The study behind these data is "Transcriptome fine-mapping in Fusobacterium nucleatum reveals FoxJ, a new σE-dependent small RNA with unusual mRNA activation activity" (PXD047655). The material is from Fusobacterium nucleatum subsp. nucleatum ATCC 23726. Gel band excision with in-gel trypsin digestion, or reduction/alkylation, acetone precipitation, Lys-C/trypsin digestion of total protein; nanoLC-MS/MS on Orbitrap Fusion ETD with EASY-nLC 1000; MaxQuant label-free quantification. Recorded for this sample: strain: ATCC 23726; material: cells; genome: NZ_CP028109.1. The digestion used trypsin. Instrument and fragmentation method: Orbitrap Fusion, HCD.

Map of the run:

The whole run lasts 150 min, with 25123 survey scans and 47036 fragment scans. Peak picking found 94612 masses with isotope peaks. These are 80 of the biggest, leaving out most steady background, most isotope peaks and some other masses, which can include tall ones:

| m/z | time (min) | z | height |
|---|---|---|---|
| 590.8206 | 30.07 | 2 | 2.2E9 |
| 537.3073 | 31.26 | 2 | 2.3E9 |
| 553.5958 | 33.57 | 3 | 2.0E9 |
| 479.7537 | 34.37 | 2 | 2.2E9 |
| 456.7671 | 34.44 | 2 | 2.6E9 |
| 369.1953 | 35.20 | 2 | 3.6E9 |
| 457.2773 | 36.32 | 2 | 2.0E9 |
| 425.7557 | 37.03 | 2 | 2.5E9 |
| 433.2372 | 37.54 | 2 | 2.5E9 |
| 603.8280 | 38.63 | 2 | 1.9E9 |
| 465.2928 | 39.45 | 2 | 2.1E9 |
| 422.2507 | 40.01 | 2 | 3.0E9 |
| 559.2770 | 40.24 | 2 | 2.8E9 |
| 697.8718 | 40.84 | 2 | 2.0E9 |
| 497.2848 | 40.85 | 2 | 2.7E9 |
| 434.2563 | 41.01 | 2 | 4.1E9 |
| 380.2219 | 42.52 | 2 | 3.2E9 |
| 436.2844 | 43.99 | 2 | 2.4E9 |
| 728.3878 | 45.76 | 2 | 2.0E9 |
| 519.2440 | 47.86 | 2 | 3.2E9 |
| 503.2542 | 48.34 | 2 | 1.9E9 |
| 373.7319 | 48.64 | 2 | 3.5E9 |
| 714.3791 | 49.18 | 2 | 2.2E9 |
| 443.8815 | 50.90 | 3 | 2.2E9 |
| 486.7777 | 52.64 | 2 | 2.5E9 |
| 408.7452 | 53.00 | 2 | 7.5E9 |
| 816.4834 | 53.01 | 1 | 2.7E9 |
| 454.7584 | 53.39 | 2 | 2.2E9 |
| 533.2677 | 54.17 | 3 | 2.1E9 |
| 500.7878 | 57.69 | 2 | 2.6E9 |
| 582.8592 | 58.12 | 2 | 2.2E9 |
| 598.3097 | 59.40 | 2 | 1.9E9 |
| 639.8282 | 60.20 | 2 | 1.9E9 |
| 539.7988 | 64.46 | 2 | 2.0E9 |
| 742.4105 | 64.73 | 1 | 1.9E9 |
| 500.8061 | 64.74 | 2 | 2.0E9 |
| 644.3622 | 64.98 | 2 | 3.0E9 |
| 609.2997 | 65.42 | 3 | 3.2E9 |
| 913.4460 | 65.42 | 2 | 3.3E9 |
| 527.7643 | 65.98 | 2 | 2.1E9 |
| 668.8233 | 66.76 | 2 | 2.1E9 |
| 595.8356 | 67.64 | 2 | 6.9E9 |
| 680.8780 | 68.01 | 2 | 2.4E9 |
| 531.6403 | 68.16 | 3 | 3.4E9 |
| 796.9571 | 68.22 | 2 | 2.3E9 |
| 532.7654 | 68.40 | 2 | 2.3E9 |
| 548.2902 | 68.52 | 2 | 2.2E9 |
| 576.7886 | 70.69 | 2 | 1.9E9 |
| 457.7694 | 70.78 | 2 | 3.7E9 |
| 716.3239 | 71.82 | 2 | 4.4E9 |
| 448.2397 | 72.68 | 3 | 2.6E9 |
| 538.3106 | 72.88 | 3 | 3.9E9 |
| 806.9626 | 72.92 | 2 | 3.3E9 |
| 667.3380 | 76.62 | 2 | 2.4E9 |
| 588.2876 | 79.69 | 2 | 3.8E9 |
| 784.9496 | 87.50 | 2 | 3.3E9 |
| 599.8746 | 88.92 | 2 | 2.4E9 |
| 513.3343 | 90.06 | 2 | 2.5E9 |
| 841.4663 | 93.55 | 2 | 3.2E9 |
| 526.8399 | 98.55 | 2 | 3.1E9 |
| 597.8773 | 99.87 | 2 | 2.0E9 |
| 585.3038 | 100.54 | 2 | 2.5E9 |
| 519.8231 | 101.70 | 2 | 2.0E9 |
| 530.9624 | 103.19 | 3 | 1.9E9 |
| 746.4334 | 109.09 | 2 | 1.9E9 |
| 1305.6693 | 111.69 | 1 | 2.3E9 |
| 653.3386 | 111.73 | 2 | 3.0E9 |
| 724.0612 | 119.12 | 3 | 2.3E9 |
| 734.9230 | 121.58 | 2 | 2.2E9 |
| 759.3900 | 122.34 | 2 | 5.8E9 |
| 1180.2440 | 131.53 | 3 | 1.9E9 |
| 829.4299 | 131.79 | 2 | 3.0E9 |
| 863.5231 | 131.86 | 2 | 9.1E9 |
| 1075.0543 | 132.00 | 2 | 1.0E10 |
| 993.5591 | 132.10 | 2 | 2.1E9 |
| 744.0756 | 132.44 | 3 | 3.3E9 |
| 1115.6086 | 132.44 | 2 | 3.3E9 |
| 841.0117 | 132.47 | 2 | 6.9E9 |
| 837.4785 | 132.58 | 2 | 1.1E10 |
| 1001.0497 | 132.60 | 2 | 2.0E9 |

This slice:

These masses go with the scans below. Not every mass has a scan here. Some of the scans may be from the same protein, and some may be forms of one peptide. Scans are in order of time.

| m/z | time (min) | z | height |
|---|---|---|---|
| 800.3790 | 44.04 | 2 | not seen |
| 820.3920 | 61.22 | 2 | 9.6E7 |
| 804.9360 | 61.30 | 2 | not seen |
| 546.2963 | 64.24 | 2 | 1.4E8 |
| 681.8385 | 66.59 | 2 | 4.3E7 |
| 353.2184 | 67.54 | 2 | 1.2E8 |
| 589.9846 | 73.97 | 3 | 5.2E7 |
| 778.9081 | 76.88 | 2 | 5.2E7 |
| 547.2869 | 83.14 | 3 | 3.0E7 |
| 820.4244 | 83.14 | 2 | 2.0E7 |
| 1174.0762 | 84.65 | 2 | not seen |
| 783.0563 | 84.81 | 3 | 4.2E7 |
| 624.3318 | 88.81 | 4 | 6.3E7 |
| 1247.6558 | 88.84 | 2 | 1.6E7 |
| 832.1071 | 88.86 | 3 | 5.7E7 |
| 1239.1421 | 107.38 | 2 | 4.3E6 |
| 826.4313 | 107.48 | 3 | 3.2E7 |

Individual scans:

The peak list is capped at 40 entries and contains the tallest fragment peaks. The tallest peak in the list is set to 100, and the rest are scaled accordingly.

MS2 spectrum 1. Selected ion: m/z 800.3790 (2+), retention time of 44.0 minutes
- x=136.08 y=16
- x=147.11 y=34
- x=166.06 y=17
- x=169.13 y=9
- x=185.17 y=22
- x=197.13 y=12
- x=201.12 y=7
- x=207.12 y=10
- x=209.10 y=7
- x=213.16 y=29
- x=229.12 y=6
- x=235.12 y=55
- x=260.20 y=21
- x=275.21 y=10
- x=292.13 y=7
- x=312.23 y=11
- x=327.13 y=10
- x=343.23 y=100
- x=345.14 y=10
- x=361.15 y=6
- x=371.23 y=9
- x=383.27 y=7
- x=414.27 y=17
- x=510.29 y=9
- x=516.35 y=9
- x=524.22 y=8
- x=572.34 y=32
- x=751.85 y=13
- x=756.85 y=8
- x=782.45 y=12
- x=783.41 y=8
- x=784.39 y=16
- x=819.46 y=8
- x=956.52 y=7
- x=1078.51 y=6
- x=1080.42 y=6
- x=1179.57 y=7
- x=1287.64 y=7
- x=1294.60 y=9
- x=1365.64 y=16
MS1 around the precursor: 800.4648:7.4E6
Annotated peaks: y1 +K 147.11; y2 +L 260.20; y11 1179.57; y12 +D 1294.60; y13 +A 1365.64; y14++ +H 751.85; b2 +PH 235.12; y3-H2O 371.23; b11-H2O 1080.42; a2 207.12
Peptide matches: {"PHADSGETESSIELK": "90%"}
Protein: Outer membrane autotransporter barrel domain protein (HMPREF0397_1639, D5REK4)

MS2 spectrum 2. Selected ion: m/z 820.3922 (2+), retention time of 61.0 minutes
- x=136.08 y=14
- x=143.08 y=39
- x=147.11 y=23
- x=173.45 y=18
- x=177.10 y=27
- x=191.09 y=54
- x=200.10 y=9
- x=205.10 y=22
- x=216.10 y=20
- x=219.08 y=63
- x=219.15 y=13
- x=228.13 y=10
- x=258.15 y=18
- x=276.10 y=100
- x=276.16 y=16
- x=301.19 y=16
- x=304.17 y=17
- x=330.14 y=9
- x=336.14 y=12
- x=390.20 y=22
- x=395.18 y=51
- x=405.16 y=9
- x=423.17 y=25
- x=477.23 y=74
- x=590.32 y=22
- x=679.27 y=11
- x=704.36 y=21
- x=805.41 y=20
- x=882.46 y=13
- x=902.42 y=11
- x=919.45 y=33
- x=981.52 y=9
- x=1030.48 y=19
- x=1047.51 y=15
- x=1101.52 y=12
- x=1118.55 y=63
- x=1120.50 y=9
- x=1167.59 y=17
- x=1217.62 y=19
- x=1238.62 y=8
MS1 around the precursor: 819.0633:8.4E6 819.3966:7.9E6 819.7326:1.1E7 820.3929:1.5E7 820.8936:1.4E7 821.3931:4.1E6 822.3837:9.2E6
Annotated peaks: y1 +K 147.11; y2 +E 276.16; y3 +N 390.20; y4 +S 477.23; y5 +I 590.32; y6 +N 704.36; y7 +T 805.41; y8 +N 919.45; y9 +Q 1047.51; y10 +A 1118.55; y11 +V 1217.62; b2 +SM 219.08; b3 +G 276.10; b4 +F 423.17; y2-H2O 258.15; y8-NH3 902.42; y9-NH3 1030.48; y10-NH3 1101.52; b4-H2O 405.16; a2 191.09; a4 395.18; int GF-CO 177.10; int AQ 200.10; int GF 205.10; int NT 216.10; int NI 228.13; int GFV 304.17; int NTN 330.14; int MGF 336.14
Peptide matches: {"SMGFVAQNTNISNEK": "99%"}
Protein: Outer membrane autotransporter barrel domain protein (HMPREF0397_1639, D5REK4)

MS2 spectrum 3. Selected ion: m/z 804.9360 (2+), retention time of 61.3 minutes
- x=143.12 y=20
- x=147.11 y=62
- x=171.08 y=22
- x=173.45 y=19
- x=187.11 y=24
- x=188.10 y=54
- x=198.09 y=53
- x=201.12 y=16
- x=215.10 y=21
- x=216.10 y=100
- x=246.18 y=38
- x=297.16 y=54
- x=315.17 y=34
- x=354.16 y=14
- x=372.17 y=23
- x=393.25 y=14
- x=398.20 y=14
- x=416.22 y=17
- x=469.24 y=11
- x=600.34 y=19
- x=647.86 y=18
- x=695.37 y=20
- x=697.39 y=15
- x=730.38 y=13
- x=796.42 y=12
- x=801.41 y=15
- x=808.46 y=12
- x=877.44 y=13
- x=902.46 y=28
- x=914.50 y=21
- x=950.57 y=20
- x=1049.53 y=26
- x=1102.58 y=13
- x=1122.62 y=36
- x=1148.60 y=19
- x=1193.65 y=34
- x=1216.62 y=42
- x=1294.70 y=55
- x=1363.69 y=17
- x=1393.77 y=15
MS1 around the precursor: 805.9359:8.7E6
Annotated peaks: y1 +K 147.11; y2 +V 246.18; y3 +F 393.25; y6 +TSN 695.37; y7 +I 808.46; y8 +K(+14.02) 950.57; y10 +GD 1122.62; y11 +A 1193.65; y12 +T 1294.70; y12++ 647.86; y13 +V 1393.77; y13++ 697.39; b2 +NT 216.10; b3 +V 315.17; b4 +T 416.22; b8 801.41; b9 +I 914.50; b11 +TS 1102.58; b12 +N 1216.62; b13 +F 1363.69; b2-H2O 198.09; b3-H2O 297.16; b4-H2O 398.20; b5-H2O 469.24; a2 188.10; precursor-NH3++ 796.42; int TV 201.12
Peptide matches: {"NTVTAGDK(+14.02)ITSNFVK": "90%"}
Protein: Outer membrane autotransporter barrel domain protein (HMPREF0397_1639, D5REK4)

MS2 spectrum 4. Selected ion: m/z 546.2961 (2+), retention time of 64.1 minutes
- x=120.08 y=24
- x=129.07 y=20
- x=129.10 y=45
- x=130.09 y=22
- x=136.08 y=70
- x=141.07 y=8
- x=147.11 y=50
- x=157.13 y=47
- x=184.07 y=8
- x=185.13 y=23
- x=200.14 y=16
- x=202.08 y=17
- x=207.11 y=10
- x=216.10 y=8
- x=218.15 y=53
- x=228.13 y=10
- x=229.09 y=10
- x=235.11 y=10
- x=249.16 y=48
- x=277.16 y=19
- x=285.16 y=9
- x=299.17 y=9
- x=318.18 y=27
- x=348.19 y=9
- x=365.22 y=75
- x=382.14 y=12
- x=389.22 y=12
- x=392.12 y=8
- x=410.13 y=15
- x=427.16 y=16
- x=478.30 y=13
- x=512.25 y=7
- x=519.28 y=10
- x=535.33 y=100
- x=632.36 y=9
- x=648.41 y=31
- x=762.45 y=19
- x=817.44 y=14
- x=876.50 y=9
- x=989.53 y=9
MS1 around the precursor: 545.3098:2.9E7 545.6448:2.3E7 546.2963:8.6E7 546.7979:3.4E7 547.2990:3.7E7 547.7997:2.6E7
Annotated peaks: y1 +K 147.11; y2 +A 218.15; y3 +F 365.22; y4 +I 478.30; y5 +G 535.33; y6 +I 648.41; y7 +N 762.45; y8 +N 876.50; b2 +AG 129.07; b3 +S 216.10; y1-H2O 129.10; y1-NH3 130.09; y2-H2O 200.14; y3-NH3 348.19; b5-NH3 427.16; int SN-H2O 184.07; int SN 202.08; int NI 228.13; int NN 229.09; int NIG 285.16; int GIF 318.18; int GIFA 389.22; Imm-F 120.08
Peptide matches: {"AGSNNIGIFAK": "99%"}
Protein: Outer membrane autotransporter barrel domain protein (HMPREF0397_1639, D5REK4)

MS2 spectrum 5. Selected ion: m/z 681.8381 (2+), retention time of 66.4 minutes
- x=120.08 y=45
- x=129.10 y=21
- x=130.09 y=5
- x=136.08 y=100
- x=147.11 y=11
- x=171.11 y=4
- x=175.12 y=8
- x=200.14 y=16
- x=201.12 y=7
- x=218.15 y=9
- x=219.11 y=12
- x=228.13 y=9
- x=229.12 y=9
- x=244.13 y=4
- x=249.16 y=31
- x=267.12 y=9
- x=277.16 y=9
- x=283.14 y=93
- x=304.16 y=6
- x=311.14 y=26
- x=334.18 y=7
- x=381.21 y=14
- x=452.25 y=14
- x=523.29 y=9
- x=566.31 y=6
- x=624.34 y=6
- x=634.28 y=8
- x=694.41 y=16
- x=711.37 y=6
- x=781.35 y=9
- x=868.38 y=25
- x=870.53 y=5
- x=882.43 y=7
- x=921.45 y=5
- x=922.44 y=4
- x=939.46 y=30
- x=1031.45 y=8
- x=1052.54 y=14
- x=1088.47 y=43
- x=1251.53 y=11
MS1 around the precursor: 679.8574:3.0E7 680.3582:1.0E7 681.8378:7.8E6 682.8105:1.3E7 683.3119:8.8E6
Annotated peaks: y1 +K 147.11; y2 +A 218.15; y3 +Y 381.21; y4 +A 452.25; y5 +A 523.29; y6 +T 624.34; y7 +S 711.37; y9 +GN 882.43; y10 +G 939.46; y11 +L 1052.54; b2 +FY 311.14; y1-H2O 129.10; y1-NH3 130.09; y2-H2O 200.14; y2-NH3 201.12; y6-NH3++ 304.16; a2 283.14; int LG 171.11; int LGG 228.13; int TAA 244.13; Imm-F 120.08; Imm-Y 136.08
Peptide matches: {"FYLGGNSTAAYAK": "99%"}
Protein: Outer membrane autotransporter barrel domain protein (HMPREF0397_1639, D5REK4)
Apparently also in the isolation window: IYGYSFSNEER (2+, m/z 682.81): y1 175.12; b2 277.16; b3 334.18; y5 634.28; y6 781.35; y7 868.38; y8 1031.45; y9 1088.47; y10 1251.53

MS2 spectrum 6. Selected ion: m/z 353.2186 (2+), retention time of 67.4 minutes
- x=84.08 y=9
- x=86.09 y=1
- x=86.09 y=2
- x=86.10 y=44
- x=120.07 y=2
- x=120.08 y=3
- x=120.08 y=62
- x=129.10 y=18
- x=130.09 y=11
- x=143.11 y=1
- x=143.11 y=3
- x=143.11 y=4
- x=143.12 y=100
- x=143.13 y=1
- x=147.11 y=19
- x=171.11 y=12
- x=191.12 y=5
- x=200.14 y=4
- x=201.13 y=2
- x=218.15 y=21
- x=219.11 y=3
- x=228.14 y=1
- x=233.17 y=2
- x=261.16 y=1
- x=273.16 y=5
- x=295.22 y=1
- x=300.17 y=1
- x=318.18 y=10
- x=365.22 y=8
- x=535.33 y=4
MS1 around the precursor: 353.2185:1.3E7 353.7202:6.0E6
Annotated peaks: y1 +K 147.11; y2 +A 218.15; y3 +F 365.22; y5 +GL 535.33; b2 +GI 171.11; b3 +G 228.14; y1-H2O 129.10; y1-NH3 130.09; y2-NH3 201.13; a2 143.12; a3 200.14; int FA-CO 191.12; int FA 219.11; int LF-CO 233.17; int LF 261.16; int GLF 318.18; Imm-K-NH3 84.08; Imm-L/I 86.10; Imm-F 120.08
Peptide matches: {"GIGLFAK": "98%"}
Protein: Outer membrane autotransporter barrel domain protein (HMPREF0397_1639, D5REK4)

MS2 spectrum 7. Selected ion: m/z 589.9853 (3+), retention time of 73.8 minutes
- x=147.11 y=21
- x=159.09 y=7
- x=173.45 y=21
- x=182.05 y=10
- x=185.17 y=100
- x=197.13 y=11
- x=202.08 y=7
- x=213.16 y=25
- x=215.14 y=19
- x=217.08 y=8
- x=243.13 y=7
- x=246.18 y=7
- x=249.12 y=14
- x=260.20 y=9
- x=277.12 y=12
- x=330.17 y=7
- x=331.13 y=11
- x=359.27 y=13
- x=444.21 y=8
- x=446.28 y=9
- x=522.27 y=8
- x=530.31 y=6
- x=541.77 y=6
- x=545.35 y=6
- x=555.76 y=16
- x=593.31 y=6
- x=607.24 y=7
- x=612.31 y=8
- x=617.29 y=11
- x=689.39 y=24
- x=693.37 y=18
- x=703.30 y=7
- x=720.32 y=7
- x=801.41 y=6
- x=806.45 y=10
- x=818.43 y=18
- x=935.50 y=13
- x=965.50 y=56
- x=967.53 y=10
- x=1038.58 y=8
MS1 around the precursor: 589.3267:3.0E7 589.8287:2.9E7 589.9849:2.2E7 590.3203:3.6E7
Annotated peaks: y1 +K 147.11; y2 +L 260.20; y3 +W 446.28; y4 +V 545.35; y9 1038.58; b6 617.29; b8 +LA 801.41; b11++ +N(+0.98)GH 555.76; b12++ +L 612.31; Imm-W 159.09
Peptide matches: {"KTGNSELAN(+0.98)GHLVWLK": "95%"}
Protein: Outer membrane autotransporter barrel domain protein (HMPREF0397_1639, D5REK4)

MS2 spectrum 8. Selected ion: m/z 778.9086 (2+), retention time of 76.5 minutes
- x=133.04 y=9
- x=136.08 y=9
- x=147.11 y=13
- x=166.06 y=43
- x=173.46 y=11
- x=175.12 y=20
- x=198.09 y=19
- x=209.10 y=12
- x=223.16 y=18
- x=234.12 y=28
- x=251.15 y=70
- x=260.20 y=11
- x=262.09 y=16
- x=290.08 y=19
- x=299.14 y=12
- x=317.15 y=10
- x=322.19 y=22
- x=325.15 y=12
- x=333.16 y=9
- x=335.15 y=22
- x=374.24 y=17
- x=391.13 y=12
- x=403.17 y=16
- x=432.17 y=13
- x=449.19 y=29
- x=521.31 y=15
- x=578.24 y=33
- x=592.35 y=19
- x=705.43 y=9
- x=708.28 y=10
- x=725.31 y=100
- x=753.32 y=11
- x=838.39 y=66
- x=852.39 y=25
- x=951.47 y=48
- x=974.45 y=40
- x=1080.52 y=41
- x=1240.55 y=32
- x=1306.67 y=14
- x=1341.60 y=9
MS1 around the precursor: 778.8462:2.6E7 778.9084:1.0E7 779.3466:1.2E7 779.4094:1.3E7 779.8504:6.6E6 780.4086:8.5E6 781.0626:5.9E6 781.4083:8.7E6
Annotated peaks: y1 +K 147.11; y2 +L 260.20; y3 +N 374.24; y4 +F 521.31; y5 +A 592.35; y6 +I 705.43; y12 1306.67; b2 +IH 251.15; b3 +A 322.19; b7 753.32; b8 +V 852.39; a2 223.16; int AFN 333.16
Peptide matches: {"IHANSDDVIAFNLK": "99%"}
Protein: Outer membrane autotransporter barrel domain protein (HMPREF0397_1639, D5REK4)
Apparently also in the isolation window: GSATC(+57.02)ELIFENC(+57.02)R (2+, m/z 778.85): y1 175.12; b4 317.15; y2 335.15; y3 449.19; y4 578.24; y5 725.31; y6 838.39; y7 951.47; y8 1080.52; y9 1240.55; y10 1341.60

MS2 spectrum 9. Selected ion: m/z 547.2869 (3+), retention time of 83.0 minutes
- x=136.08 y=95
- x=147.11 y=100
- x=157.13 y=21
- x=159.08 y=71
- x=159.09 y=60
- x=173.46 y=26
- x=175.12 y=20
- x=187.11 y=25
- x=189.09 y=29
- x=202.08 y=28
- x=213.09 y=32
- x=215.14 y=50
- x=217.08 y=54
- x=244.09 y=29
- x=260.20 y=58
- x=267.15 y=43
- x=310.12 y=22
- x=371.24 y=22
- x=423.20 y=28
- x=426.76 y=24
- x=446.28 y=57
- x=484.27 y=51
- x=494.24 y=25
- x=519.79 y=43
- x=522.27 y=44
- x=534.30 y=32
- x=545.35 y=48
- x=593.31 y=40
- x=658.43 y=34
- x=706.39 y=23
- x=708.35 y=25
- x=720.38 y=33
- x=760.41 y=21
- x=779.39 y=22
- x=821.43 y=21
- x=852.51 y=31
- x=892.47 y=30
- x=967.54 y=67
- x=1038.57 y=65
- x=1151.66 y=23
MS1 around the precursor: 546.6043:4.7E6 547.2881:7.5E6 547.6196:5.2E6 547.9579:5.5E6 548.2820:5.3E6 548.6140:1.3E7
Against scan 7, the neutral mass is about 128.10 Da lighter. Shared peaks include that scan's y1, y2, y3, y4 and y9.
Annotated peaks: y1 +K 147.11; y2 +L 260.20; y3 +W 446.28; y4 +V 545.35; y5 +L 658.43; y7 +GH 852.51; y7++ 426.76; y8 +N(+0.98) 967.54; y8++ 484.27; y9 +A 1038.57; y9++ 519.79; y10 +L 1151.66; b2 +TG 159.08; int SE-CO 189.09; int NS 202.08; int SE 217.08; int AN(+0.98)G 244.09; int N(+0.98)GH 310.12; int N(+0.98)GHL 423.20; Imm-W 159.09
Peptide matches: {"TGNSELAN(+0.98)GHLVWLK": "99%"}
Protein: Outer membrane autotransporter barrel domain protein (HMPREF0397_1639, D5REK4)

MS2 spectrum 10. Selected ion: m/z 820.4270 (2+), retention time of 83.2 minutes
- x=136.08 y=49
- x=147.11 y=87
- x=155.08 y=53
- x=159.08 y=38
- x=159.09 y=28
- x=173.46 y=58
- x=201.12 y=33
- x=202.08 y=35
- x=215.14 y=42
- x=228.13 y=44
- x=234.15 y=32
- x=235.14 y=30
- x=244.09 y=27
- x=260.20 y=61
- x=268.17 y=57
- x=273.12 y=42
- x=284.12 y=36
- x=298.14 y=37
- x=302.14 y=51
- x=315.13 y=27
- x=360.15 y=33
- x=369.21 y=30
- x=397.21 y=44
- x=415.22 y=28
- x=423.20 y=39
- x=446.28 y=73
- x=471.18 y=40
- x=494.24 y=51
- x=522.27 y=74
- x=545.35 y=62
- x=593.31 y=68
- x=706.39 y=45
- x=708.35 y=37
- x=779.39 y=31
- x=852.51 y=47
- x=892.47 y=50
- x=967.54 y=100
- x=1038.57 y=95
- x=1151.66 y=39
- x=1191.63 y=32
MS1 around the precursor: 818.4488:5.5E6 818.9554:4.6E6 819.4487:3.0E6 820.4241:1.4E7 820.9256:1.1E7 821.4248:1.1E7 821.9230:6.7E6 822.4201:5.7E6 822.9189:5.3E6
The same neutral mass as scan 9, at another charge and at about the same time. Recurring here: that scan's y1, y2, y3, y4, y7, y8, y9 and y10.
Annotated peaks: y1 +K 147.11; y2 +L 260.20; y3 +W 446.28; y4 +V 545.35; y7 +GHL 852.51; y8 +N(+0.98) 967.54; y9 +A 1038.57; y10 +L 1151.66; b2 +TG 159.08; b3 +N 273.12; b4 +S 360.15; b5-H2O 471.18; int AN(+0.98)G 244.09; int N(+0.98)GHL 423.20; Imm-W 159.09
Peptide matches: {"TGNSELAN(+0.98)GHLVWLK": "99%"}
Protein: Outer membrane autotransporter barrel domain protein (HMPREF0397_1639, D5REK4)

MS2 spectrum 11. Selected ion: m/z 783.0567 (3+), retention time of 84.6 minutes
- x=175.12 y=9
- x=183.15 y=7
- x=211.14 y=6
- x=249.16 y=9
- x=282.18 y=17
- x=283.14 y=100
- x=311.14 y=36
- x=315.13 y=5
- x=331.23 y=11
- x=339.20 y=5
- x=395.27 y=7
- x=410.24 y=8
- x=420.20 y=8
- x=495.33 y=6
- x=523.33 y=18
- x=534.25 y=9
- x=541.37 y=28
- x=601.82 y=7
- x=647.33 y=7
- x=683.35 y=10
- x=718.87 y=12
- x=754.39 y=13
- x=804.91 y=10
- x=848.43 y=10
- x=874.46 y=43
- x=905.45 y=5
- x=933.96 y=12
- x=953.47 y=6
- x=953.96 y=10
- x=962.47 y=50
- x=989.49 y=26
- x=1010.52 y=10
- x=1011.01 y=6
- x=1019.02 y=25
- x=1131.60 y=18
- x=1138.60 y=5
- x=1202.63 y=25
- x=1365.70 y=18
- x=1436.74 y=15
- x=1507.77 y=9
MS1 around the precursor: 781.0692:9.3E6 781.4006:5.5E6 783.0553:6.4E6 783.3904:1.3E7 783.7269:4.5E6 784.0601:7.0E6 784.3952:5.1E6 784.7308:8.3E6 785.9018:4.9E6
Compared with scan 5, the neutral mass is about 984.49 Da heavier. Recurring here: scan 5's b2. Moved by the same mass: that scan's y1 to 1131.60 (y10 here), y2 to 1202.63 (y11 here), y3 to 1365.70 (y12 here), y4 to 1436.74 (y13 here), y5 to 1507.77 (y14 here).
Annotated peaks: y1 +R 175.12; y3 +MN 420.20; y4 +N 534.25; y5 +I 647.33; y8 +GGI 874.46; y9 +D 989.49; y10 +K(+14.02) 1131.60; y11 +A 1202.63; y11++ 601.82; y12 +Y 1365.70; y12++ 683.35; y13 +A 1436.74; y13++ 718.87; y14 +A 1507.77; y14++ 754.39; y15++ +T 804.91; y16++ +S 848.43; y17++ +N 905.45; y18++ +G 933.96; y19++ +G 962.47; y20++ +L 1019.02; b2 +FY 311.14; y19-H2O++ 953.47; y19-NH3++ 953.96; a2 283.14
Peptide matches: {"FYLGGNSTAAYAK(+14.02)DGGIINMNR": "90%"}
Protein: Outer membrane autotransporter barrel domain protein (HMPREF0397_1639, D5REK4)

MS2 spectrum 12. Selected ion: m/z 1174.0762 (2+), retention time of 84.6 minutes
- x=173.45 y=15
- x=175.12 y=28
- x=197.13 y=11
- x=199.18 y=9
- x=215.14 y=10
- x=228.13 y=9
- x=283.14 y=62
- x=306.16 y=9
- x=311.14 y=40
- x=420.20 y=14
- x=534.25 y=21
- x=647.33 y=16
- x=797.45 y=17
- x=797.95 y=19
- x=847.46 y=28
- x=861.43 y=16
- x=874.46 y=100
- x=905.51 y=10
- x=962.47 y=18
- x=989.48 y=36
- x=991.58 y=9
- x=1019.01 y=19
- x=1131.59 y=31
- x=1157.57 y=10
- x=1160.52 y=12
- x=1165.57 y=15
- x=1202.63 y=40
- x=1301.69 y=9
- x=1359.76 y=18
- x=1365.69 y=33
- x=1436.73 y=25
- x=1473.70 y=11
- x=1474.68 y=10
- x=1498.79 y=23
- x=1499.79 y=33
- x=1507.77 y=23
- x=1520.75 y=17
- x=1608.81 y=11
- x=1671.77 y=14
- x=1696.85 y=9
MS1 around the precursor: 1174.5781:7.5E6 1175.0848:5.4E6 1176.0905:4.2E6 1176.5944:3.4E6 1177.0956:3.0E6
The same neutral mass as scan 11, in a different charge state and at about the same time. Recurring here: scan 11's y9, y10, y11, y12, y13, y14, y19++ and y20++.
Annotated peaks: y1 +R 175.12; y3 +MN 420.20; y4 +N 534.25; y5 +I 647.33; y8 +GGI 874.46; y9 +D 989.48; y10 +K(+14.02) 1131.59; y11 +A 1202.63; y12 +Y 1365.69; y13 +A 1436.73; y14 +A 1507.77; y15 +T 1608.81; y19++ 962.47; y20++ +L 1019.01; b2 +FY 311.14; b14 1473.70; a2 283.14; precursor-NH3++ 1165.57; int IN 228.13
Peptide matches: {"FYLGGNSTAAYAK(+14.02)DGGIINMNR": "90%"}
Protein: Outer membrane autotransporter barrel domain protein (HMPREF0397_1639, D5REK4)

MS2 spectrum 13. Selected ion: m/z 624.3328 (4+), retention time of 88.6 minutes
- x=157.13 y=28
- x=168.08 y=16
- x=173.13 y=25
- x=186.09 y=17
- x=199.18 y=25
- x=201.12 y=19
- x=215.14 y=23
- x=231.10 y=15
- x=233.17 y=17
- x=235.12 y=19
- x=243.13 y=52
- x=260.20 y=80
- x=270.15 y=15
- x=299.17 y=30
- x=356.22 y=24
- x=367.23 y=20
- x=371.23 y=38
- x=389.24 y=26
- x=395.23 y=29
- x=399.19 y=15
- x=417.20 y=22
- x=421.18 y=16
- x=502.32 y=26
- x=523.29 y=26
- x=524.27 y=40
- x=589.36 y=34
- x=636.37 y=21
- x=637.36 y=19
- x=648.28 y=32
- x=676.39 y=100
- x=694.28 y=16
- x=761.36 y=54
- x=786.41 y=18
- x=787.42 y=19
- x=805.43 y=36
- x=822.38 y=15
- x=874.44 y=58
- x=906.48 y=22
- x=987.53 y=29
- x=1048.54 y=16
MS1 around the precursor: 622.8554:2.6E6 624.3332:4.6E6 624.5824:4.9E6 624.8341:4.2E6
Annotated peaks: y2 +LK 260.20; y3 +E 389.24; y4 +I 502.32; y5 +S 589.36; y6 +S 676.39; y7 +E 805.43; y8 +T 906.48; b2 +QG 186.09; b3 +I 299.17; y3-H2O 371.23; y7-H2O 787.42; b2-H2O 168.08; b4-NH3 395.23; b5-H2O 523.29; b5-NH3 524.27; b6-H2O 636.37; b6-NH3 637.36; b15-NH3++ 786.41; int SI-CO 173.13; int SI 201.12; int LE-CO 215.14; int ET 231.10; int PH 235.12; int LE 243.13; int ILE 356.22; int ESSI 417.20; int PHAD 421.18
Peptide matches: {"QGILELIKPHADSGETESSIELK": "90%"}
Protein: Outer membrane autotransporter barrel domain protein (HMPREF0397_1639, D5REK4)

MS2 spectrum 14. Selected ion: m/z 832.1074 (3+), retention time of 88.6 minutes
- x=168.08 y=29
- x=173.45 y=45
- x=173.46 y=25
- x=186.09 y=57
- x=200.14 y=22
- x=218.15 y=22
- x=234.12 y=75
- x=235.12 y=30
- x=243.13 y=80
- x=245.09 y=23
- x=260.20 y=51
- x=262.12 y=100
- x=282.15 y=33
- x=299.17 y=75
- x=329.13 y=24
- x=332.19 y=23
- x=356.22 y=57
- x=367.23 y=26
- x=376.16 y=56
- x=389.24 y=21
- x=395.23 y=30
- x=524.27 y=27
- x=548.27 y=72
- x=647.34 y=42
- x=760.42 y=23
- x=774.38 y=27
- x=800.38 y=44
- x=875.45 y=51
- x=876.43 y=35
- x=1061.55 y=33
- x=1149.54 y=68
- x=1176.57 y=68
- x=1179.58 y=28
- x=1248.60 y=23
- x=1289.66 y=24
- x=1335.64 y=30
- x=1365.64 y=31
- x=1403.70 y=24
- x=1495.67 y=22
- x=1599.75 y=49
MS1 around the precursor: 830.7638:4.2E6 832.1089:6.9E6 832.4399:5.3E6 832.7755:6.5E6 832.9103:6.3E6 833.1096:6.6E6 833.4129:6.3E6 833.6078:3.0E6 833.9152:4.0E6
Same neutral mass as scan 13, at another charge and at about the same time. The peaks in common include scan 13's b2, b3, y2 and y3.
Annotated peaks: y2 +LK 260.20; y3 +E 389.24; y11 1179.58; y13 +AD 1365.64; y15 +PH 1599.75; y15++ 800.38; b2 +QG 186.09; b3 +I 299.17; b2-H2O 168.08; b3-NH3 282.15; b4-NH3 395.23; b5-NH3 524.27; int ILE 356.22
Peptide matches: {"QGILELIKPHADSGETESSIELK": "90%"}
Protein: Outer membrane autotransporter barrel domain protein (HMPREF0397_1639, D5REK4)
Apparently also in the isolation window: NFNIDSVDIVSENAK (2+, m/z 832.91): y2 218.15; b2 262.12; y3 332.19; b3 376.16; y5 548.27; y6 647.34; y7 760.42; y8 875.45; y10 1061.55; y11 1176.57; y12 1289.66; y13 1403.70

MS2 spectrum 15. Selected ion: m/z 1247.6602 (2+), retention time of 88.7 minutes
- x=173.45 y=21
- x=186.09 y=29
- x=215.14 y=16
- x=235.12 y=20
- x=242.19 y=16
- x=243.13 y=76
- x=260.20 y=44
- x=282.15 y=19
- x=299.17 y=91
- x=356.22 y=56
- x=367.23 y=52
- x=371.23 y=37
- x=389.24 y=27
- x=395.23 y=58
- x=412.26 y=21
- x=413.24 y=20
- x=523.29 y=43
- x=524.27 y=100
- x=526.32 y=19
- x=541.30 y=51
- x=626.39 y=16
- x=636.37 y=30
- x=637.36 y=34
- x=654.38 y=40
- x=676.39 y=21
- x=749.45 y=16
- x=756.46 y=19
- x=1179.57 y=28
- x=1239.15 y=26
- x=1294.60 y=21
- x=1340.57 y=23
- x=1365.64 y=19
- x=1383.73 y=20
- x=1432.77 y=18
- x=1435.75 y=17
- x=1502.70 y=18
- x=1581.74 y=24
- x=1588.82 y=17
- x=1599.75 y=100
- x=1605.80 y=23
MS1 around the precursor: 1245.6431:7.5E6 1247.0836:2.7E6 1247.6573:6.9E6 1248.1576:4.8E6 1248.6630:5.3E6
Same neutral mass as scan 13, at another charge and at about the same time. The peaks in common include scan 13's b2, b3, y2, y3 and y6.
Annotated peaks: y2 +LK 260.20; y3 +E 389.24; y6 +SSI 676.39; y11 1179.57; y12 +D 1294.60; y13 +A 1365.64; y14 +H 1502.70; y15 +P 1599.75; b2 +QG 186.09; b3 +I 299.17; b4 +L 412.26; b5 +E 541.30; b6 +L 654.38; y2-H2O 242.19; y3-H2O 371.23; y15-H2O 1581.74; b3-NH3 282.15; b4-NH3 395.23; b5-H2O 523.29; b5-NH3 524.27; b6-H2O 636.37; b6-NH3 637.36; b7-H2O 749.45; a6 626.39; precursor-NH3++ 1239.15; int LE-CO 215.14; int PH 235.12; int LE 243.13; int ILE 356.22; int GILE 413.24
Peptide matches: {"QGILELIKPHADSGETESSIELK": "99%"}
Protein: Outer membrane autotransporter barrel domain protein (HMPREF0397_1639, D5REK4)

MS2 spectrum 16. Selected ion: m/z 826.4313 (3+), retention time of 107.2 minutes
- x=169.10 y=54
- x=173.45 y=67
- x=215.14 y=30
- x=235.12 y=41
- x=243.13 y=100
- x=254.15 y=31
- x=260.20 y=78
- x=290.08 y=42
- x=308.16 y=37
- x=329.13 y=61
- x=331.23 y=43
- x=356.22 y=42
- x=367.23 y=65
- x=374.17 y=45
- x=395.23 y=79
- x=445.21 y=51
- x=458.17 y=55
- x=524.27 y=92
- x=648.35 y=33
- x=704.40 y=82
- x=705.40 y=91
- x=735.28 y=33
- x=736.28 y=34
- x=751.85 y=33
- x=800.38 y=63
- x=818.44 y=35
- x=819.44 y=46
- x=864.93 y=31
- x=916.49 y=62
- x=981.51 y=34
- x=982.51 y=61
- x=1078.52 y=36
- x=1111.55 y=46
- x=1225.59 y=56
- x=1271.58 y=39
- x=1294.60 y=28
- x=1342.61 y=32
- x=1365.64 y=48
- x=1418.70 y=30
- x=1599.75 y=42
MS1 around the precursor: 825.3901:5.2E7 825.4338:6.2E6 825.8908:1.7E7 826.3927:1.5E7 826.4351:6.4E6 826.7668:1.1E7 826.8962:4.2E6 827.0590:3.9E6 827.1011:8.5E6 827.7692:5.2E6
Compared with scan 14, the neutral mass is about 17.03 Da lighter. The peaks in common include scan 14's y2, y13, y15 and y15++.
Annotated peaks: y2 +LK 260.20; y12 1294.60; y13 +A 1365.64; y14++ +H 751.85; y15 +P 1599.75; y15++ 800.38; b4 395.23; b5 +E 524.27; a3 254.15; a4 367.23; int ILE 356.22
Peptide matches: {"(-17.03)-QGILELIKPHADSGETESSIELK": "90%"}
Protein: Outer membrane autotransporter barrel domain protein (HMPREF0397_1639, D5REK4)

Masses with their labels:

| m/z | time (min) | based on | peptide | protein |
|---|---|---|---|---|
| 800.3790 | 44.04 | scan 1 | PHADSGETESSIELK | Outer membrane autotransporter barrel domain protein (D5REK4) |
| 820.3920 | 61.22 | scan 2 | SMGFVAQNTNISNEK | Outer membrane autotransporter barrel domain protein (D5REK4) |
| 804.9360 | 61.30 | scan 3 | NTVTAGDK(+14.02)ITSNFVK | Outer membrane autotransporter barrel domain protein (D5REK4) |
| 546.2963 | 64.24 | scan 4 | AGSNNIGIFAK | Outer membrane autotransporter barrel domain protein (D5REK4) |
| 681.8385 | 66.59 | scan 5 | FYLGGNSTAAYAK | Outer membrane autotransporter barrel domain protein (D5REK4) |
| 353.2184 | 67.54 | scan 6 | GIGLFAK | Outer membrane autotransporter barrel domain protein (D5REK4) |
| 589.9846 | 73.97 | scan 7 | KTGNSELAN(+0.98)GHLVWLK | Outer membrane autotransporter barrel domain protein (D5REK4) |
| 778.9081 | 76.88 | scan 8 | IHANSDDVIAFNLK | Outer membrane autotransporter barrel domain protein (D5REK4) |
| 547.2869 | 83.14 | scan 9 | TGNSELAN(+0.98)GHLVWLK | Outer membrane autotransporter barrel domain protein (D5REK4) |
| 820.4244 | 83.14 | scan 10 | TGNSELAN(+0.98)GHLVWLK | Outer membrane autotransporter barrel domain protein (D5REK4) |
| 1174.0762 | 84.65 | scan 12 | FYLGGNSTAAYAK(+14.02)DGGIINMNR | Outer membrane autotransporter barrel domain protein (D5REK4) |
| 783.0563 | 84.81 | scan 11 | FYLGGNSTAAYAK(+14.02)DGGIINMNR | Outer membrane autotransporter barrel domain protein (D5REK4) |
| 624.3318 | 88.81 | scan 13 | QGILELIKPHADSGETESSIELK | Outer membrane autotransporter barrel domain protein (D5REK4) |
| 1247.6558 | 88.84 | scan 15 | QGILELIKPHADSGETESSIELK | Outer membrane autotransporter barrel domain protein (D5REK4) |
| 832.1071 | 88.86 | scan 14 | QGILELIKPHADSGETESSIELK | Outer membrane autotransporter barrel domain protein (D5REK4) |
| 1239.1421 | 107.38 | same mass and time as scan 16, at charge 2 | (-17.03)-QGILELIKPHADSGETESSIELK | Outer membrane autotransporter barrel domain protein (D5REK4) |
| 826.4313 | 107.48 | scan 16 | (-17.03)-QGILELIKPHADSGETESSIELK | Outer membrane autotransporter barrel domain protein (D5REK4) |

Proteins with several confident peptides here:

- Scans 1, 2, 3, 4, 5, 6, 7, 8, 9, 10, 11, 12, 13, 14, 15 and 16: 11 peptides of Outer membrane autotransporter barrel domain protein (HMPREF0397_1639, D5REK4). These scans cover residues 557-572, 582-596, 643-676, 710-724, 748-769, 787-793 and 886-899 of its 3461 residues.